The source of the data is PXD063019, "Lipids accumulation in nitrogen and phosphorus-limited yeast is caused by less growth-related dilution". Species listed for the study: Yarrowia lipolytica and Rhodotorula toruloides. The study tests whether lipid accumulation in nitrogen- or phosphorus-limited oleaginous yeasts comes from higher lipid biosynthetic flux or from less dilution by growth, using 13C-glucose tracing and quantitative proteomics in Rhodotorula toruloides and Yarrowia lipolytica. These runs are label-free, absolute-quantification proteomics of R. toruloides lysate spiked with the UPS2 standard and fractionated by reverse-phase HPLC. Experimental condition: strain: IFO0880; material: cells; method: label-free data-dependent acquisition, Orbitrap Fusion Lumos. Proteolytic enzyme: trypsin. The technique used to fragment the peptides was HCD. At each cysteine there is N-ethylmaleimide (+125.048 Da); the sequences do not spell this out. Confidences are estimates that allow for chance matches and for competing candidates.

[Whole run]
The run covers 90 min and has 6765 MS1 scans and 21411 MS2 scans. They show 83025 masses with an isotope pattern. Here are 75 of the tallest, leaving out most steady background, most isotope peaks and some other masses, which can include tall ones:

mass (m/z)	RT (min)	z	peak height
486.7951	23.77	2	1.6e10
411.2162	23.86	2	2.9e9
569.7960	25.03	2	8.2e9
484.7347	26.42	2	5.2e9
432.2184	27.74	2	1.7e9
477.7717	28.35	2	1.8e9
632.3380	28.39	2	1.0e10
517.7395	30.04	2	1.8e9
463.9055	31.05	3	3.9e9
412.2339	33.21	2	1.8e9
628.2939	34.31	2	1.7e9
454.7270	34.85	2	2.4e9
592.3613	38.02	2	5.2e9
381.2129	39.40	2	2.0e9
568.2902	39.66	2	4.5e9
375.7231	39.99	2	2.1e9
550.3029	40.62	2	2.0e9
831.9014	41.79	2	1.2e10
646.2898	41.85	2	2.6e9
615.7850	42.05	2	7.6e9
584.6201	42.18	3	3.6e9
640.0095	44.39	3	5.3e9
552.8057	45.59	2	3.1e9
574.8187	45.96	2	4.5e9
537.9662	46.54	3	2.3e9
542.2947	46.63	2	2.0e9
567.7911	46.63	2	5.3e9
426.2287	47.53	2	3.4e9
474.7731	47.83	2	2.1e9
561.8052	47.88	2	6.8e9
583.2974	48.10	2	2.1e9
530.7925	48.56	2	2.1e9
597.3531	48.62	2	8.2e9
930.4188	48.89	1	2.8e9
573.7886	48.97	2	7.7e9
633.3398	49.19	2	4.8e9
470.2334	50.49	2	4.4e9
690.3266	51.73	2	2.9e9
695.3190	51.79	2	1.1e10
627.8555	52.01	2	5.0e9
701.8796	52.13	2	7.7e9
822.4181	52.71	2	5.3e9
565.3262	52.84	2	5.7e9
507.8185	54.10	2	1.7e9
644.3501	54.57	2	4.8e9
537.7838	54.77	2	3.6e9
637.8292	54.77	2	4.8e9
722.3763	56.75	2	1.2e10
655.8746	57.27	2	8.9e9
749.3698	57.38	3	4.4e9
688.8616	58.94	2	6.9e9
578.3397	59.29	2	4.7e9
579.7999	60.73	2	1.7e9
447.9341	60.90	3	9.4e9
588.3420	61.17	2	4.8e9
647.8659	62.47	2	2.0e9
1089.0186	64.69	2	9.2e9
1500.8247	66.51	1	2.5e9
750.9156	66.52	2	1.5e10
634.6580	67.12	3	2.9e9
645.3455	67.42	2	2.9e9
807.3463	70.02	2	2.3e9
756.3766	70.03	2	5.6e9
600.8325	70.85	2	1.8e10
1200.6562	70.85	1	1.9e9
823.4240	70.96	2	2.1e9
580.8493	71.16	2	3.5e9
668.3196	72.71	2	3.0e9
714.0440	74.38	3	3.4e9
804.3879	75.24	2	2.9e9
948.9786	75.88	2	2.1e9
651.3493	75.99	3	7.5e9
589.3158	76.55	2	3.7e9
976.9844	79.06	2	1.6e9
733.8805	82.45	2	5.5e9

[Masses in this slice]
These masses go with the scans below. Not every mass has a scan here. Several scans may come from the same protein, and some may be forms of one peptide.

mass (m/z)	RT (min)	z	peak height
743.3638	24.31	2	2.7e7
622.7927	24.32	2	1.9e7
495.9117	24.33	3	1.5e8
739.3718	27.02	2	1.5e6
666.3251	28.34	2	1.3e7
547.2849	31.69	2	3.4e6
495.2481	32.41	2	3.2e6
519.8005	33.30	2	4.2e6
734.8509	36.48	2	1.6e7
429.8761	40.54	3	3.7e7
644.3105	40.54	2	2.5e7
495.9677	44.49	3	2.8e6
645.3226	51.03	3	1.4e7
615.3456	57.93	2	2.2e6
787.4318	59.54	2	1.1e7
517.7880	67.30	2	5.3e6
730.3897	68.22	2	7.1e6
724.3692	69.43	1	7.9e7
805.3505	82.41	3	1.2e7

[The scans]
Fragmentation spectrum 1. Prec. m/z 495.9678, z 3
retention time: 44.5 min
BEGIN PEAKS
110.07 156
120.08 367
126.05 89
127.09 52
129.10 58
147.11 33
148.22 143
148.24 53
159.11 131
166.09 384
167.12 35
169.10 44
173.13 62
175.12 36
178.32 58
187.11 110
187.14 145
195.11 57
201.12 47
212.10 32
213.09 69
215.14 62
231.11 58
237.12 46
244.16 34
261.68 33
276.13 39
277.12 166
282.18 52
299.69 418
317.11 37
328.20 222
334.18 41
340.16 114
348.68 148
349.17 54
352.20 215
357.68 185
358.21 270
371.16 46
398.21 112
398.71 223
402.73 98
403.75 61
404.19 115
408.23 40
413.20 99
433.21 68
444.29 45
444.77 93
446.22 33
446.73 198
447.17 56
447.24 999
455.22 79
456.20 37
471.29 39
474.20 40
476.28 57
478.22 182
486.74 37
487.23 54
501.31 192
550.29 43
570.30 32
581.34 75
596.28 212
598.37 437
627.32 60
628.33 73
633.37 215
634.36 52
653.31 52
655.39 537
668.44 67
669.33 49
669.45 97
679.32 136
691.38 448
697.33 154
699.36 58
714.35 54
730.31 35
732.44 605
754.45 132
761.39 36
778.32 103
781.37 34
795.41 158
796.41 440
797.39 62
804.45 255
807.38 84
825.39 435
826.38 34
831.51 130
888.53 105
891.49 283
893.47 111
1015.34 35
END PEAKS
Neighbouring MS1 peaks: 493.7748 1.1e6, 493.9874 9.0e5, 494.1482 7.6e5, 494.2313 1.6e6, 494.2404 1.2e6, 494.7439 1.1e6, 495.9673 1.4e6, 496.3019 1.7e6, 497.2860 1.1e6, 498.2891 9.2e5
Peak identities: 175.12 -> y1; 444.29 -> y4; 501.31 -> y5; 598.37 -> y6; 299.69 -> y6^2+; 655.39 -> y7; 328.20 -> y7^2+; 754.45 -> y8; 581.34 -> y13^2+; 633.37 -> b7; 732.44 -> b8; 831.51 -> b9; 888.53 -> b10; 444.77 -> b10^2+; 358.21 -> b8-NH3^2+; 212.10 -> internal-PGG
Peptide call: KPVPPGGVVGPGGIVR
Confidence: 99%
Source protein: DUF3835 domain-containing protein (FGENESH: predicted gene_8.35, A0A0K3CF43)
Likely co-fragmented peptide: VSIGYIPNK (2+), giving 147.11 -> y1; 187.11 -> b2; 471.29 -> y4; 634.36 -> y5; 691.38 -> y6; 891.49 -> y8

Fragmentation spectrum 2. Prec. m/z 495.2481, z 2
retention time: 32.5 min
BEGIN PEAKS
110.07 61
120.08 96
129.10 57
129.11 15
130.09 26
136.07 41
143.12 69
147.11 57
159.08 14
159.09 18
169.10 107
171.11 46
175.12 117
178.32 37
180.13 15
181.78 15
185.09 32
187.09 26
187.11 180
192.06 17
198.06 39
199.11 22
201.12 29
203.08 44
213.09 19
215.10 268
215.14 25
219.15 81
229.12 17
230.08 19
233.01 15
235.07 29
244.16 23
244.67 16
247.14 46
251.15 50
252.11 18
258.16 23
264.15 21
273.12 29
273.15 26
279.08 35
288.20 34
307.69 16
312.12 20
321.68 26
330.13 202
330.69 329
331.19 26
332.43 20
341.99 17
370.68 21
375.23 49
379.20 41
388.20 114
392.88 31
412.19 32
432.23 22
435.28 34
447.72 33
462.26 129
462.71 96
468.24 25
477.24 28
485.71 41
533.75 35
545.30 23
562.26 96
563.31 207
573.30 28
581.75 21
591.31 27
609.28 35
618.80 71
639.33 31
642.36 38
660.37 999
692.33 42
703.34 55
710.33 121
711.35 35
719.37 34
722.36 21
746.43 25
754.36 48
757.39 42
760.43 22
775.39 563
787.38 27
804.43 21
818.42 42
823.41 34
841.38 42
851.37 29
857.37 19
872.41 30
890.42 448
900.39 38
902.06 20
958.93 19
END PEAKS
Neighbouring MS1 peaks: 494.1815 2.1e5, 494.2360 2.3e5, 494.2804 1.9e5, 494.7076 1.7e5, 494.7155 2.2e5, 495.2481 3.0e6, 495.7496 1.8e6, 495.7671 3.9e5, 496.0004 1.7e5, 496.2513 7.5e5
Peak identities: 175.12 -> y1; 288.20 -> y2; 375.23 -> y3; 462.26 -> y4; 563.31 -> y5; 660.37 -> y6; 330.69 -> y6^2+; 775.39 -> y7; 388.20 -> y7^2+; 890.42 -> y8; 215.10 -> b2; 330.13 -> b3; 545.30 -> y5-H2O; 273.15 -> y5-H2O^2+; 642.36 -> y6-H2O; 321.68 -> y6-H2O^2+; 757.39 -> y7-H2O; 379.20 -> y7-H2O^2+; 872.41 -> y8-H2O; 312.12 -> b3-H2O; 187.11 -> a2; 171.11 -> internal-PT-CO; 185.09 -> internal-DP-CO; 199.11 -> internal-PT; 201.12 -> internal-SL; 213.09 -> internal-DP
Peptide call: VDDPTSSLR
Confidence: 99%
Source protein: BY PROTMAP: gi|342319711|gb|EGU11658.1| Proteophosphoglycan 5 [Rhodotorula glutinis ATCC 204091] (FGENESH: predicted gene_6.362, A0A0K3CCU8)

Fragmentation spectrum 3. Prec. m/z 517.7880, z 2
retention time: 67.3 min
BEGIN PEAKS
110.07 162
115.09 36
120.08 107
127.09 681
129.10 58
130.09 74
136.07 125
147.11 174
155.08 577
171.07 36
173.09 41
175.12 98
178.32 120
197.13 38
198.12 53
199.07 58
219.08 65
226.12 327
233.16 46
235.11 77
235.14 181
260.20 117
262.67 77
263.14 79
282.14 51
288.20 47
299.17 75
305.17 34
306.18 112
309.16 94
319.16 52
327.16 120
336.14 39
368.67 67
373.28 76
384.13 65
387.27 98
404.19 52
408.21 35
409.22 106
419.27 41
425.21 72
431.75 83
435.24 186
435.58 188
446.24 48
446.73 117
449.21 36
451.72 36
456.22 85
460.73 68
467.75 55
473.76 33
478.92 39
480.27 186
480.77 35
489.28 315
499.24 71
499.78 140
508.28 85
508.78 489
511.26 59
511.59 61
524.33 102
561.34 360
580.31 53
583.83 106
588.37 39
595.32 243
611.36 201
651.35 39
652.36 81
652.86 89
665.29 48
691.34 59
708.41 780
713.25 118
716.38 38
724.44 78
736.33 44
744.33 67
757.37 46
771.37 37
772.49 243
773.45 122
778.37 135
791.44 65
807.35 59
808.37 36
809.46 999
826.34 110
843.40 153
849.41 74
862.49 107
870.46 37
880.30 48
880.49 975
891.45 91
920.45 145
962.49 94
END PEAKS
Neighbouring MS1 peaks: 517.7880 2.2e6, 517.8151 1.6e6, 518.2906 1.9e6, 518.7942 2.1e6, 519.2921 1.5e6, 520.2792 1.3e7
Peak identities: 147.11 -> y1; 260.20 -> y2; 373.28 -> y3; 561.34 -> y5; 708.41 -> y6; 809.46 -> y7; 880.49 -> y8; 489.28 -> y9^2+; 155.08 -> b2; 226.12 -> b3; 327.16 -> b4; 129.10 -> y1-H2O; 130.09 -> y1-NH3; 862.49 -> y8-H2O; 431.75 -> y8-H2O^2+; 480.27 -> y9-H2O^2+; 480.77 -> y9-NH3^2+; 309.16 -> b4-H2O; 456.22 -> b5-H2O; 757.37 -> b8-H2O; 870.46 -> b9-H2O; 127.09 -> a2; 198.12 -> a3; 299.17 -> a4; 508.78 -> prec-H2O^2+; 173.09 -> internal-AT; 336.14 -> internal-FGM; 120.08 -> immonium F
Peptide call: GPATFGMLLK
Confidence: 99%
Source protein: Cystathionine gamma-synthase (AAT19DRAFT_16742, A0A2T0A472)

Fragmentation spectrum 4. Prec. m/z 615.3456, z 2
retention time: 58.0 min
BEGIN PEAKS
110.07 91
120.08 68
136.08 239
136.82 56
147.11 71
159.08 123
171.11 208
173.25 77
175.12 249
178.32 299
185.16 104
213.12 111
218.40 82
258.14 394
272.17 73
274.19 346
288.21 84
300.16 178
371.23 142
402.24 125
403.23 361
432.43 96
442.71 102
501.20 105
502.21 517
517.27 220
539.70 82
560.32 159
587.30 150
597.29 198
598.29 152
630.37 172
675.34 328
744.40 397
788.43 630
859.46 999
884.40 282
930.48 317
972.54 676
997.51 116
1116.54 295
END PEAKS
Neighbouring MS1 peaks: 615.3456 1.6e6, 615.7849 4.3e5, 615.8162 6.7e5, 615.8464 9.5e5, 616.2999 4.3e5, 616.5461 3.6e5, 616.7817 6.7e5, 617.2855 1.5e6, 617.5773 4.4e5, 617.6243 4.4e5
Peak identities: 175.12 -> y1; 288.21 -> y2; 560.32 -> y5; 675.34 -> y6; 788.43 -> y7; 859.46 -> y8; 972.54 -> y9; 159.08 -> b2; 258.14 -> b3; 371.23 -> b4; 300.16 -> internal-ALD
Peptide call: SAVLALDNSALR
Confidence: 99%
Source protein: Histone deacetylase domain-domain containing protein (AAT19DRAFT_12362, A0A2T0AG33)

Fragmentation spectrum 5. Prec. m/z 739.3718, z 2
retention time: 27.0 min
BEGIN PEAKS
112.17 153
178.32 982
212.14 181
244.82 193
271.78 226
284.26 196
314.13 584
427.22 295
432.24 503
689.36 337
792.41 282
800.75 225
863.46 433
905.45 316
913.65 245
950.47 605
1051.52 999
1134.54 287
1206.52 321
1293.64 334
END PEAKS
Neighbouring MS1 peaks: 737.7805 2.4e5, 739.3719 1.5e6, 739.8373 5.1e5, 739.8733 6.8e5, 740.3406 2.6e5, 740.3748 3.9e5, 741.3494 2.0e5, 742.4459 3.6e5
Peak identities: 432.24 -> y4; 792.41 -> y8; 863.46 -> y9; 950.47 -> y10; 1051.52 -> y11; 1293.64 -> y13; 314.13 -> b3; 427.22 -> b4
Peptide call: PSEITSASTTAPTSK
Confidence: 99%
Source protein: DUF3835 domain-containing protein (FGENESH: predicted gene_8.35, A0A0K3CF43)

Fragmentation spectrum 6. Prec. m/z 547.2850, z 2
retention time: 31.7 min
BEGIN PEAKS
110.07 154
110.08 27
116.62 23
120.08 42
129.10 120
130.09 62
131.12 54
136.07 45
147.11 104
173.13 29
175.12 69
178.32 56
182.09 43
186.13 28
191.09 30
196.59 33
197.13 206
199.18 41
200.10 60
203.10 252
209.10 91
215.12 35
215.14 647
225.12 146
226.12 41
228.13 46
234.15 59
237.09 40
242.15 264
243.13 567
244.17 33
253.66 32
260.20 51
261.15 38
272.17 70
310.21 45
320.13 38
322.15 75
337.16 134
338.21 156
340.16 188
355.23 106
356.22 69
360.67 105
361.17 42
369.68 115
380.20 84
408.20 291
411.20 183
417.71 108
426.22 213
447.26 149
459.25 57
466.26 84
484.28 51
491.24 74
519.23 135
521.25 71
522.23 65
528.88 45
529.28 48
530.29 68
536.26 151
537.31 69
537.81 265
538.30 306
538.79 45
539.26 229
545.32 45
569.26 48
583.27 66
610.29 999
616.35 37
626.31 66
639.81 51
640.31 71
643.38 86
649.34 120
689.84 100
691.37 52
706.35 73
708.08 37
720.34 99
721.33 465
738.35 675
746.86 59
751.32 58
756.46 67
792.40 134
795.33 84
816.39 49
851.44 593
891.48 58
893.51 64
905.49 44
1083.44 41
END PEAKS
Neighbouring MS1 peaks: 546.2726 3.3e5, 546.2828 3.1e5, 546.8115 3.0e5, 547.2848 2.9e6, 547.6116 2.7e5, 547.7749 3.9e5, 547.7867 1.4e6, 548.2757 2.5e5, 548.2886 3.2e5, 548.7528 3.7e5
Peak identities: 203.10 -> y2; 340.16 -> y3; 411.20 -> y4; 539.26 -> y5; 610.29 -> y6; 738.35 -> y7; 369.68 -> y7^2+; 851.44 -> y8; 426.22 -> y8^2+; 243.13 -> b2; 356.22 -> b3; 484.28 -> b4; 891.48 -> b8; 322.15 -> y3-H2O; 521.25 -> y5-H2O; 522.23 -> y5-NH3; 720.34 -> y7-H2O; 721.33 -> y7-NH3; 360.67 -> y7-H2O^2+; 361.17 -> y7-NH3^2+; 417.71 -> y8-NH3^2+; 225.12 -> b2-H2O; 338.21 -> b3-H2O; 466.26 -> b4-H2O; 537.31 -> b5-H2O; 215.14 -> a2; 200.10 -> internal-QA; 209.10 -> internal-AH; 242.15 -> internal-LQ; 337.16 -> internal-QAH; 355.23 -> internal-LLQ; 408.20 -> internal-AQAH; 110.07 -> immonium H
Peptide call: ELLQAQAHPS
Confidence: 99%
Source protein: BY PROTMAP: gi|342319758|gb|EGU11705.1| putative Importin-alpha export receptor [Rhodotorula glutinis ATCC 204091] (FGENESH: predicted gene_6.484, A0A0K3CKF9)

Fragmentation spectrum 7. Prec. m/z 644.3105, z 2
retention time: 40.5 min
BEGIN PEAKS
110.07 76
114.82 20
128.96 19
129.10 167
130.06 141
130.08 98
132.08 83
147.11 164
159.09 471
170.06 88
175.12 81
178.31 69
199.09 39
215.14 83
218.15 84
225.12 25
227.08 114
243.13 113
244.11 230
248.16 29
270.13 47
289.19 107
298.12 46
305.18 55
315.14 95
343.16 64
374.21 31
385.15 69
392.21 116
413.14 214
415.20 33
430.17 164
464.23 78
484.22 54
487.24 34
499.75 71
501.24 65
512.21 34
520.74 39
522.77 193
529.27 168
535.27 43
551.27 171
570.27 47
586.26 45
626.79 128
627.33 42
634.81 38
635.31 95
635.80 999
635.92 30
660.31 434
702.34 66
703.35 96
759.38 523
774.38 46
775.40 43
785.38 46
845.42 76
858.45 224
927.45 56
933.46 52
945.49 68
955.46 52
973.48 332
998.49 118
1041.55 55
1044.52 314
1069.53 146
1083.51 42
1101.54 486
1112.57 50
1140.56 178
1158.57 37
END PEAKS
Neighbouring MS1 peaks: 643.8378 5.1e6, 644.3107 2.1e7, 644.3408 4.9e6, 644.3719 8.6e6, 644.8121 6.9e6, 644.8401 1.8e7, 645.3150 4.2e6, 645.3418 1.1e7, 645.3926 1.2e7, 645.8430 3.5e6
Peak identities: 147.11 -> y1; 248.16 -> y2; 305.18 -> y3; 392.21 -> y4; 529.27 -> y5; 660.31 -> y6; 759.38 -> y7; 858.45 -> y8; 973.48 -> y9; 487.24 -> y9^2+; 1044.52 -> y10; 522.77 -> y10^2+; 1101.54 -> y11; 551.27 -> y11^2+; 244.11 -> b2; 315.14 -> b3; 430.17 -> b4; 129.10 -> y1-H2O; 130.08 -> y1-NH3; 955.46 -> y9-H2O; 1083.51 -> y11-H2O; 635.31 -> prec-H2O^2+; 635.80 -> prec-NH3^2+; 343.16 -> internal-GADV; 110.07 -> immonium H; 159.09 -> immonium W
Peptide call: WGADVVMHSGTK
Confidence: 99%
Source protein: Cystathionine gamma-synthase (AAT19DRAFT_16742, A0A2T0A472)

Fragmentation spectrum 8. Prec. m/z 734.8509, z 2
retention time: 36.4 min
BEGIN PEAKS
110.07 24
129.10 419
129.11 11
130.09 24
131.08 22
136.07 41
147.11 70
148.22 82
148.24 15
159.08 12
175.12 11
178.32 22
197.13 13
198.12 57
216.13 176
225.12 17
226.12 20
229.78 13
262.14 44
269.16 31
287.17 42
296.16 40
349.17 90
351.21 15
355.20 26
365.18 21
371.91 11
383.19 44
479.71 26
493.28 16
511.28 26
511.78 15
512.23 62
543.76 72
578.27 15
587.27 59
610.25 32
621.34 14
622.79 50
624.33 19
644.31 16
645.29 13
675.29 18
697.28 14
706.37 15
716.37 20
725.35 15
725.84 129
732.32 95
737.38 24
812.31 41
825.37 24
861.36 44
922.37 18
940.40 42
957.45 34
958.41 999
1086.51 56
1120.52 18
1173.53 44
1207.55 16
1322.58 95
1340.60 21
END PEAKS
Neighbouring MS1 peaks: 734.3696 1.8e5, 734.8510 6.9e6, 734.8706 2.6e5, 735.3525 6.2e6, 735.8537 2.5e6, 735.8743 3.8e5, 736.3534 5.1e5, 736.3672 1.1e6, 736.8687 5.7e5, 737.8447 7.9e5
Peak identities: 147.11 -> y1; 262.14 -> y2; 349.17 -> y3; 512.23 -> y4; 675.29 -> y5; 732.32 -> y6; 861.36 -> y7; 958.41 -> y8; 479.71 -> y8^2+; 1086.51 -> y9; 543.76 -> y9^2+; 1173.53 -> y10; 587.27 -> y10^2+; 622.79 -> y11^2+; 225.12 -> b2; 296.16 -> b3; 383.19 -> b4; 511.28 -> b5; 737.38 -> b7; 957.45 -> b9; 1120.52 -> b10; 1207.55 -> b11; 1322.58 -> b12; 129.10 -> y1-H2O; 130.09 -> y1-NH3; 940.40 -> y8-H2O; 578.27 -> y10-H2O^2+; 365.18 -> b4-H2O; 493.28 -> b5-H2O; 197.13 -> a2; 355.20 -> a4; 725.84 -> prec-H2O^2+; 131.08 -> internal-AS-CO; 159.08 -> internal-AS; 198.12 -> internal-SK-H2O; 216.13 -> internal-SK; 269.16 -> internal-ASK-H2O; 287.17 -> internal-ASK; 610.25 -> internal-PEGYY; 697.28 -> internal-PEGYYS; 136.07 -> immonium Y
Peptide call: [Gln->pyro-Glu]-QIASKPEGYYSDK
Confidence: 99%
Source protein: Cystathionine gamma-synthase (AAT19DRAFT_16742, A0A2T0A472)

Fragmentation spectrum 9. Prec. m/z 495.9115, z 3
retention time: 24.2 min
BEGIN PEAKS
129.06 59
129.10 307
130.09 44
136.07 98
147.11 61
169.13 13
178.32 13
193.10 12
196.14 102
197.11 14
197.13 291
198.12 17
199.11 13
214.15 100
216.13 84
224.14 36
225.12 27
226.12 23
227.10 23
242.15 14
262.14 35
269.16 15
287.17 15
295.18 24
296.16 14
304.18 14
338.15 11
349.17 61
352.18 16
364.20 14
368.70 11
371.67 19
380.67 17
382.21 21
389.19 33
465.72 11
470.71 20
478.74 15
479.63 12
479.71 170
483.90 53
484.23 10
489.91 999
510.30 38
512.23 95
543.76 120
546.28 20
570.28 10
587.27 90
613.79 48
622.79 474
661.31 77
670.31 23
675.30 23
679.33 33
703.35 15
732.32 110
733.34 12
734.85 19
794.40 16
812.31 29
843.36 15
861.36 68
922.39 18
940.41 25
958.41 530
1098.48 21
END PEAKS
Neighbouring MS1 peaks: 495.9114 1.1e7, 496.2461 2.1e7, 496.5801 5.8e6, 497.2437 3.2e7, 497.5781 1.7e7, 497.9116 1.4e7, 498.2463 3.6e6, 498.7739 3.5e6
Compared with scan 8, the neutral mass is about 17.03 Da heavier. Shared peaks include scan 8's y5, y6, y7, y8, y8^2+, y9^2+, y10^2+ and y11^2+. Shifted by that mass: scan 8's b2 to 242.15.
Peak identities: 147.11 -> y1; 262.14 -> y2; 349.17 -> y3; 512.23 -> y4; 675.30 -> y5; 338.15 -> y5^2+; 732.32 -> y6; 861.36 -> y7; 958.41 -> y8; 479.71 -> y8^2+; 543.76 -> y9^2+; 587.27 -> y10^2+; 622.79 -> y11^2+; 679.33 -> y12^2+; 242.15 -> b2; 670.31 -> b12^2+; 129.10 -> y1-H2O; 130.09 -> y1-NH3; 843.36 -> y7-H2O; 940.41 -> y8-H2O; 470.71 -> y8-H2O^2+; 613.79 -> y11-H2O^2+; 224.14 -> b2-H2O; 225.12 -> b2-NH3; 295.18 -> b3-H2O; 296.16 -> b3-NH3; 382.21 -> b4-H2O; 510.30 -> b5-H2O; 304.18 -> b6-H2O^2+; 368.70 -> b7-H2O^2+; 794.40 -> b8-NH3; 478.74 -> b9-H2O^2+; 661.31 -> b12-H2O^2+; 214.15 -> a2; 489.91 -> prec-H2O^3+; 198.12 -> internal-SK-H2O; 199.11 -> internal-PE-CO; 216.13 -> internal-SK; 227.10 -> internal-PE; 269.16 -> internal-ASK-H2O; 287.17 -> internal-ASK; 136.07 -> immonium Y
Peptide call: QIASKPEGYYSDK
Confidence: 99%
Source protein: Cystathionine gamma-synthase (AAT19DRAFT_16742, A0A2T0A472)

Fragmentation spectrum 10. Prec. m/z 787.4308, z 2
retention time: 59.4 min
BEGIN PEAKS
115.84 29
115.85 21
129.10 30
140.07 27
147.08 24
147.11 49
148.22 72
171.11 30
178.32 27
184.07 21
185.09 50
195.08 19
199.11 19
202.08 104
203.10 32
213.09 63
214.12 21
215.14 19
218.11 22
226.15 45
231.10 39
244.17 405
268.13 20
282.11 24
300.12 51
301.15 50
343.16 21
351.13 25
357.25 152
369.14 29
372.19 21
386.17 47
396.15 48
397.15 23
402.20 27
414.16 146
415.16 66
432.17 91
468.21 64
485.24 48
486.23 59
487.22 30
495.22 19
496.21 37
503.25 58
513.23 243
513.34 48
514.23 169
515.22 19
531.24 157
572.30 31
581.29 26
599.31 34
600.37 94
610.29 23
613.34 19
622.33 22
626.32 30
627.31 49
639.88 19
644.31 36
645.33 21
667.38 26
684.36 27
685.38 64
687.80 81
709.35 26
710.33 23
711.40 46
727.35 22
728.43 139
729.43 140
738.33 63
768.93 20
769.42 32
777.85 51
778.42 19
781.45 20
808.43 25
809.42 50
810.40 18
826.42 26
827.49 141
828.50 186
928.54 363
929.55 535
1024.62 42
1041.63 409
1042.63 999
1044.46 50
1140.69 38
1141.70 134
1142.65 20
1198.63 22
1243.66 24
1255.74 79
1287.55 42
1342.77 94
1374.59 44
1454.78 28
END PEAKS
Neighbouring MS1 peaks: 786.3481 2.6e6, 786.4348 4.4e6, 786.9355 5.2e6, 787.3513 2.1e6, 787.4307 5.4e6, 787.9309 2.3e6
Peak identities: 147.11 -> y1; 244.17 -> y2; 357.25 -> y3; 513.34 -> y5; 600.37 -> y6; 728.43 -> y7; 827.49 -> y8; 928.54 -> y9; 1041.63 -> y10; 1140.69 -> y11; 231.10 -> b2; 432.17 -> b4; 531.24 -> b5; 644.31 -> b6; 129.10 -> y1-H2O; 226.15 -> y2-H2O; 711.40 -> y7-NH3; 1024.62 -> y10-NH3; 213.09 -> b2-H2O; 300.12 -> b3-H2O; 414.16 -> b4-H2O; 513.23 -> b5-H2O; 626.32 -> b6-H2O; 727.35 -> b7-H2O; 826.42 -> b8-H2O; 203.10 -> a2; 301.15 -> internal-SNV; 372.19 -> internal-VQSG; 402.20 -> internal-TSNV; 729.43 -> y7 isotope; 828.50 -> y8 isotope; 929.55 -> y9 isotope; 1042.63 -> y10 isotope; 1141.70 -> y11 isotope
Peptide call: ETSNVLTVQSGVLPK at M+2
Confidence: 90%
Source protein: BY PROTMAP: gi|342319711|gb|EGU11658.1| Proteophosphoglycan 5 [Rhodotorula glutinis ATCC 204091] (FGENESH: predicted gene_6.362, A0A0K3CCU8)

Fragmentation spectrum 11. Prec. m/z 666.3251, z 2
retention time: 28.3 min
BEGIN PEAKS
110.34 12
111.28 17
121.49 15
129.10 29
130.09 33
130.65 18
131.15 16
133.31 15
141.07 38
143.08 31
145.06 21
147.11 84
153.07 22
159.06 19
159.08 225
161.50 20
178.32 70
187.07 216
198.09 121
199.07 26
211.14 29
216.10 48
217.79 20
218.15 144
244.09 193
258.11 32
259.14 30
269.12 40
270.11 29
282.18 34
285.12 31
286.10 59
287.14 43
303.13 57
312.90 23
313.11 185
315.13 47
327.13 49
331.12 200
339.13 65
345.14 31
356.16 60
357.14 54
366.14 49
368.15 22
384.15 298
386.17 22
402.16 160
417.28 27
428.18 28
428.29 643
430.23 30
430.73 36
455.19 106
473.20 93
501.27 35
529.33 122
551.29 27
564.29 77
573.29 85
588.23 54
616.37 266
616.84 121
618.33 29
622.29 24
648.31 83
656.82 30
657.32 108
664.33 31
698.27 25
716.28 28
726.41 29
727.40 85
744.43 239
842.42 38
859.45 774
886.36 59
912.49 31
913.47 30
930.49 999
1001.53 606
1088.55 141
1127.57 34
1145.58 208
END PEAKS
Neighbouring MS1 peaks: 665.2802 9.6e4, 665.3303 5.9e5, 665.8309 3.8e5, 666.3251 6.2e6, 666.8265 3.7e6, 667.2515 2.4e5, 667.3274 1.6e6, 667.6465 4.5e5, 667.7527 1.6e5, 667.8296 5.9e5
Peak identities: 147.11 -> y1; 218.15 -> y2; 428.29 -> y4; 529.33 -> y5; 616.37 -> y6; 744.43 -> y7; 859.45 -> y8; 430.23 -> y8^2+; 930.49 -> y9; 1001.53 -> y10; 501.27 -> y10^2+; 1088.55 -> y11; 1145.58 -> y12; 573.29 -> y12^2+; 187.07 -> b2; 244.09 -> b3; 331.12 -> b4; 402.16 -> b5; 473.20 -> b6; 588.23 -> b7; 716.28 -> b8; 129.10 -> y1-H2O; 130.09 -> y1-NH3; 726.41 -> y7-H2O; 727.40 -> y7-NH3; 842.42 -> y8-NH3; 913.47 -> y9-NH3; 1127.57 -> y12-H2O; 564.29 -> y12-H2O^2+; 313.11 -> b4-H2O; 384.15 -> b5-H2O; 455.19 -> b6-H2O; 698.27 -> b8-H2O; 886.36 -> b10-H2O; 159.08 -> a2; 216.10 -> a3; 303.13 -> a4; 657.32 -> prec-H2O^2+; 143.08 -> internal-AA; 145.06 -> internal-GS; 211.14 -> internal-PL; 258.11 -> internal-AAD; 282.18 -> internal-PLA; 287.14 -> internal-AGSA; 315.13 -> internal-ADQ; 345.14 -> internal-SAAD
Peptide call: DAGSAADQSTPLAK
Confidence: 99%
Source protein: DUF3835 domain-containing protein (FGENESH: predicted gene_8.35, A0A0K3CF43)

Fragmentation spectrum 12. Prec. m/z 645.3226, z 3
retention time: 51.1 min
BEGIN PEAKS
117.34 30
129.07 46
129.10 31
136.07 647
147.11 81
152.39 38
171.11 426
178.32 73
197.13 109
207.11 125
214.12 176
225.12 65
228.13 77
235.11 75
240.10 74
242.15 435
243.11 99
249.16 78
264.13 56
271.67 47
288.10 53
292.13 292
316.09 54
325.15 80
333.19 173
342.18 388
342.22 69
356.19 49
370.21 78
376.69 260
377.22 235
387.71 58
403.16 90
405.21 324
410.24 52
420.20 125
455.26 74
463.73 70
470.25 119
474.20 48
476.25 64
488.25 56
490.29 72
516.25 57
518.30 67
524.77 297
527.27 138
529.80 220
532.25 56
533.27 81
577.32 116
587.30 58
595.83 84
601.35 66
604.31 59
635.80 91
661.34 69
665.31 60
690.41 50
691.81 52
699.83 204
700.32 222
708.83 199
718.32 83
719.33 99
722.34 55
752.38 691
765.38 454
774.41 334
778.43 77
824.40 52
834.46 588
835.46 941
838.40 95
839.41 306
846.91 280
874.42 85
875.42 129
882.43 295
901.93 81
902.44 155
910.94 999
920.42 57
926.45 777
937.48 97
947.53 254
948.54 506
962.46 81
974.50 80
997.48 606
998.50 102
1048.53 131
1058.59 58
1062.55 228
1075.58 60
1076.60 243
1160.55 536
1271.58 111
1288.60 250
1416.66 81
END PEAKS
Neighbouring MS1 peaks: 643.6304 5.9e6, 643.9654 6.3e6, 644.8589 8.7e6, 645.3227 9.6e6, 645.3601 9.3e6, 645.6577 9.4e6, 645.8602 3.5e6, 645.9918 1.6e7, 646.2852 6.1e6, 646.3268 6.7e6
Peak identities: 147.11 -> y1; 333.19 -> y2; 470.25 -> y3; 527.27 -> y4; 752.38 -> y6; 376.69 -> y6^2+; 839.41 -> y7; 926.45 -> y8; 463.73 -> y8^2+; 997.48 -> y9; 1160.55 -> y10; 1288.60 -> y11; 1416.66 -> y12; 708.83 -> y12^2+; 765.38 -> y13^2+; 846.91 -> y14^2+; 882.43 -> y15^2+; 910.94 -> y16^2+; 171.11 -> b2; 242.15 -> b3; 405.21 -> b4; 518.30 -> b5; 774.41 -> b7; 937.48 -> b8; 129.10 -> y1-H2O; 1271.58 -> y11-NH3; 635.80 -> y11-H2O^2+; 699.83 -> y12-H2O^2+; 700.32 -> y12-NH3^2+; 838.40 -> y14-NH3^2+; 901.93 -> y16-H2O^2+; 377.22 -> a4; 129.07 -> internal-GA; 207.11 -> internal-AY-CO; 235.11 -> internal-AY; 264.13 -> internal-QY-CO; 292.13 -> internal-QY; 370.21 -> internal-LQQ; 476.25 -> internal-AYLQ; 533.27 -> internal-YLQQ; 136.07 -> immonium Y; 902.44 -> y16-H2O^2+ isotope
Peptide call: IGAYLQQYASSPQGHWK
Confidence: 99%
Source protein: BY PROTMAP: gi|342319758|gb|EGU11705.1| putative Importin-alpha export receptor [Rhodotorula glutinis ATCC 204091] (FGENESH: predicted gene_6.484, A0A0K3CKF9)

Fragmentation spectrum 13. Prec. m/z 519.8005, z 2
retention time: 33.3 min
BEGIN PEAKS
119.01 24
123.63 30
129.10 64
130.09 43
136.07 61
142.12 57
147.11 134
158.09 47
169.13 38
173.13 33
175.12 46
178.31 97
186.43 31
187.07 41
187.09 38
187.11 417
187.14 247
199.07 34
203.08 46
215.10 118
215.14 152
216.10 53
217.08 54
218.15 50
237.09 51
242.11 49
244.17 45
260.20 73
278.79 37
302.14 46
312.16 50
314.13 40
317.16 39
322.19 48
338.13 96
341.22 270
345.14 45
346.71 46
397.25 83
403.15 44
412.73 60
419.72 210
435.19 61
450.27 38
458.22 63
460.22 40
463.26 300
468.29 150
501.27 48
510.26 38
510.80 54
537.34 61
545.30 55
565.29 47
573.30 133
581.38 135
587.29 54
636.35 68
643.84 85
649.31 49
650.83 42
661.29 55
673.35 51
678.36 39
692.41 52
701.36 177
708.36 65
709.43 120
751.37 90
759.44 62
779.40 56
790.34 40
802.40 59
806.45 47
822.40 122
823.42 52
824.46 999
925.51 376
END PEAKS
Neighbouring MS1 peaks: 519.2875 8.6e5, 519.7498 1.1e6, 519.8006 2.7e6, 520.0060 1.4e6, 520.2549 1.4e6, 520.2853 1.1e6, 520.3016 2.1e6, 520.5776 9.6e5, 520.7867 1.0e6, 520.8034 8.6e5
Peak identities: 147.11 -> y1; 260.20 -> y2; 397.25 -> y3; 468.29 -> y4; 581.38 -> y5; 709.43 -> y6; 824.46 -> y7; 412.73 -> y7^2+; 925.51 -> y8; 463.26 -> y8^2+; 215.14 -> b2; 458.22 -> b4; 779.40 -> b7; 129.10 -> y1-H2O; 130.09 -> y1-NH3; 692.41 -> y6-NH3; 346.71 -> y6-NH3^2+; 806.45 -> y7-H2O; 312.16 -> b3-H2O; 187.14 -> a2; 199.07 -> internal-TD-H2O; 217.08 -> internal-TD; 322.19 -> internal-IAH; 345.14 -> internal-TDQ
Peptide call: ITDQIAHLK
Confidence: 99%
Source protein: Eisosome component PIL1/LSP1 (B0I71DRAFT_136692, A0A1H6PIX6, Yarrowia lipolytica)

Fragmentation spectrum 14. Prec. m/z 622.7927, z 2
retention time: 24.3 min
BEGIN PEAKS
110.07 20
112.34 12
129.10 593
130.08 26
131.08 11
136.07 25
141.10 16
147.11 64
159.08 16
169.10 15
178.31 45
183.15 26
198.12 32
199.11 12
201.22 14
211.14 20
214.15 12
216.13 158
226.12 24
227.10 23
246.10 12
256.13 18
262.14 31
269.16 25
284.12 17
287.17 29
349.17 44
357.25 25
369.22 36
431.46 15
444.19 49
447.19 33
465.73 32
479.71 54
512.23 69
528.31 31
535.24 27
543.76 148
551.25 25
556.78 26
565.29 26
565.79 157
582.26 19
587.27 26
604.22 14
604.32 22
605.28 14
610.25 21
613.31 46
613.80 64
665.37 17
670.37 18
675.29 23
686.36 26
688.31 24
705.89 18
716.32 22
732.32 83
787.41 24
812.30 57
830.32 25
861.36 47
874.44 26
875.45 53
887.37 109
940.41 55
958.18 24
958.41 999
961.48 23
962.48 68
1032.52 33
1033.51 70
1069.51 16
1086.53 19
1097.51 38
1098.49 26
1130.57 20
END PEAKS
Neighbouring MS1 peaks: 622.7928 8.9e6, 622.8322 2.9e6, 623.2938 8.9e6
Compared with scan 9, this peptide measures about 241.14 Da lighter. The two peak together, so the shorter may have broken off the longer in the ion source. Shared peaks include that scan's y4, y5, y6, y7, y8, y8^2+, y9^2+ and y10^2+.
Peak identities: 147.11 -> y1; 262.14 -> y2; 349.17 -> y3; 512.23 -> y4; 675.29 -> y5; 732.32 -> y6; 861.36 -> y7; 958.41 -> y8; 479.71 -> y8^2+; 1086.53 -> y9; 543.76 -> y9^2+; 587.27 -> y10^2+; 159.08 -> b2; 287.17 -> b3; 1098.49 -> b10; 129.10 -> y1-H2O; 130.08 -> y1-NH3; 940.41 -> y8-H2O; 535.24 -> y9-NH3^2+; 269.16 -> b3-H2O; 716.32 -> b7-NH3; 131.08 -> a2; 613.80 -> prec-H2O^2+; 198.12 -> internal-SK-H2O; 199.11 -> internal-PE-CO; 216.13 -> internal-SK; 227.10 -> internal-PE; 284.12 -> internal-PEG; 447.19 -> internal-PEGY; 610.25 -> internal-PEGYY; 136.07 -> immonium Y
Peptide call: ASKPEGYYSDK
Confidence: 99%
Source protein: Cystathionine gamma-synthase (AAT19DRAFT_16742, A0A2T0A472)

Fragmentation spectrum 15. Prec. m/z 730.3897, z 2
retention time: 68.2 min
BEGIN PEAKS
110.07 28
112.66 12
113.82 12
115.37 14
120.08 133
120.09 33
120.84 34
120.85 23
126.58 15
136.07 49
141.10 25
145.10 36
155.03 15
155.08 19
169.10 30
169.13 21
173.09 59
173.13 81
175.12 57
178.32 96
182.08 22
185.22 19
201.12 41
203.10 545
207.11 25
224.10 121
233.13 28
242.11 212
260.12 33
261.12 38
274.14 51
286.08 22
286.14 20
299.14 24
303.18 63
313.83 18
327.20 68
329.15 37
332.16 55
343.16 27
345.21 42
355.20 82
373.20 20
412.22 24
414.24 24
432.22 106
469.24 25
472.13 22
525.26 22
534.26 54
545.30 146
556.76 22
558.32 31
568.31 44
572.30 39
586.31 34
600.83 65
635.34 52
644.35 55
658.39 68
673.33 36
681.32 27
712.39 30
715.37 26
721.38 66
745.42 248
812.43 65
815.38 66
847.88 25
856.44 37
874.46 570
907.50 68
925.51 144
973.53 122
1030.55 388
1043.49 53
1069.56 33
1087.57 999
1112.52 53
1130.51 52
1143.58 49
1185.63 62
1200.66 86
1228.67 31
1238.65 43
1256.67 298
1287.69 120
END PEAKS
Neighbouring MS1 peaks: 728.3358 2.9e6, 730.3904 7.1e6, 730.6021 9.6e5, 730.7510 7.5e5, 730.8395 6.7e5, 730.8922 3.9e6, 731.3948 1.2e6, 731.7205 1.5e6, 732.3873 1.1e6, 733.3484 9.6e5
Peak identities: 175.12 -> y1; 303.18 -> y2; 432.22 -> y3; 545.30 -> y4; 658.39 -> y5; 745.42 -> y6; 874.46 -> y7; 973.53 -> y8; 1030.55 -> y9; 1087.57 -> y10; 1200.66 -> y11; 600.83 -> y11^2+; 1287.69 -> y12; 644.35 -> y12^2+; 173.09 -> b2; 260.12 -> b3; 373.20 -> b4; 586.31 -> b7; 715.37 -> b8; 1069.56 -> y10-H2O; 635.34 -> y12-H2O^2+; 155.08 -> b2-H2O; 242.11 -> b3-H2O; 355.20 -> b4-H2O; 412.22 -> b5-H2O; 469.24 -> b6-H2O; 568.31 -> b7-H2O; 145.10 -> a2; 345.21 -> a4; 558.32 -> a7; 721.38 -> prec-H2O^2+; 173.13 -> internal-SL-CO; 201.12 -> internal-SL; 327.20 -> internal-LGGV; 343.16 -> internal-GGVE
Peptide call: ATSLGGVESLIEQR
Confidence: 99%
Source protein: Cystathionine gamma-synthase (AAT19DRAFT_16742, A0A2T0A472)

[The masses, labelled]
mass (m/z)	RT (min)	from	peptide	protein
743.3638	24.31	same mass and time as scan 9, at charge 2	QIASKPEGYYSDK	Cystathionine gamma-synthase (A0A2T0A472)
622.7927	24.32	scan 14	ASKPEGYYSDK	Cystathionine gamma-synthase (A0A2T0A472)
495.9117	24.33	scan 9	QIASKPEGYYSDK	Cystathionine gamma-synthase (A0A2T0A472)
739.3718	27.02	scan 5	PSEITSASTTAPTSK	DUF3835 domain-containing protein (A0A0K3CF43)
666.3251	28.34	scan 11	DAGSAADQSTPLAK	DUF3835 domain-containing protein (A0A0K3CF43)
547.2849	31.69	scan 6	ELLQAQAHPS	BY PROTMAP: gi|342319758|gb|EGU11705.1| putative Importin-alpha export receptor [Rhodotorula glutinis ATCC 204091] (A0A0K3CKF9)
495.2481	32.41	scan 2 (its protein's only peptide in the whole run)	VDDPTSSLR	BY PROTMAP: gi|342319711|gb|EGU11658.1| Proteophosphoglycan 5 [Rhodotorula glutinis ATCC 204091] (A0A0K3CCU8) (rests on one peptide)
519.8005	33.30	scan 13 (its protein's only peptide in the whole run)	ITDQIAHLK	Eisosome component PIL1/LSP1 (A0A1H6PIX6) (rests on one peptide)
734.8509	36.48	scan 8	[Gln->pyro-Glu]-QIASKPEGYYSDK	Cystathionine gamma-synthase (A0A2T0A472)
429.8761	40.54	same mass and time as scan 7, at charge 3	WGADVVMHSGTK	Cystathionine gamma-synthase (A0A2T0A472)
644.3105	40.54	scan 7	WGADVVMHSGTK	Cystathionine gamma-synthase (A0A2T0A472)
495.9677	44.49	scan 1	KPVPPGGVVGPGGIVR	DUF3835 domain-containing protein (A0A0K3CF43)
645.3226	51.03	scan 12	IGAYLQQYASSPQGHWK	BY PROTMAP: gi|342319758|gb|EGU11705.1| putative Importin-alpha export receptor [Rhodotorula glutinis ATCC 204091] (A0A0K3CKF9)
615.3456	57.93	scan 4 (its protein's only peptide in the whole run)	SAVLALDNSALR	Histone deacetylase domain-domain containing protein (A0A2T0AG33) (rests on one peptide)
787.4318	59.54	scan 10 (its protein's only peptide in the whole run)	ETSNVLTVQSGVLPK at M+2	BY PROTMAP: gi|342319711|gb|EGU11658.1| Proteophosphoglycan 5 [Rhodotorula glutinis ATCC 204091] (A0A0K3CCU8) (rests on one peptide)
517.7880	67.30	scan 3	GPATFGMLLK	Cystathionine gamma-synthase (A0A2T0A472)
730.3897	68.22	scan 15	ATSLGGVESLIEQR	Cystathionine gamma-synthase (A0A2T0A472)
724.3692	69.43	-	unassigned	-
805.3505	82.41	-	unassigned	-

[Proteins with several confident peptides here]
- Scans 1, 5 and 11: 3 peptides of DUF3835 domain-containing protein (FGENESH: predicted gene_8.35, A0A0K3CF43). These scans cover residues 316-344 and 482-497 of its 898 residues.
- Scans 2 and 10: 2 peptides of BY PROTMAP: gi|342319711|gb|EGU11658.1| Proteophosphoglycan 5 [Rhodotorula glutinis ATCC 204091] (FGENESH: predicted gene_6.362, A0A0K3CCU8). These scans cover residues 743-751 and 775-789 of its 1296 residues.
- Scans 3, 7, 8, 9, 14 and 15: 5 peptides of Cystathionine gamma-synthase (AAT19DRAFT_16742, A0A2T0A472). These scans cover residues 42-54, 197-208, 320-329 and 347-360 of its 412 residues.
- Scans 6 and 12: 2 peptides of BY PROTMAP: gi|342319758|gb|EGU11705.1| putative Importin-alpha export receptor [Rhodotorula glutinis ATCC 204091] (FGENESH: predicted gene_6.484, A0A0K3CKF9). These scans cover residues 65-74 and 450-466 of its 1023 residues.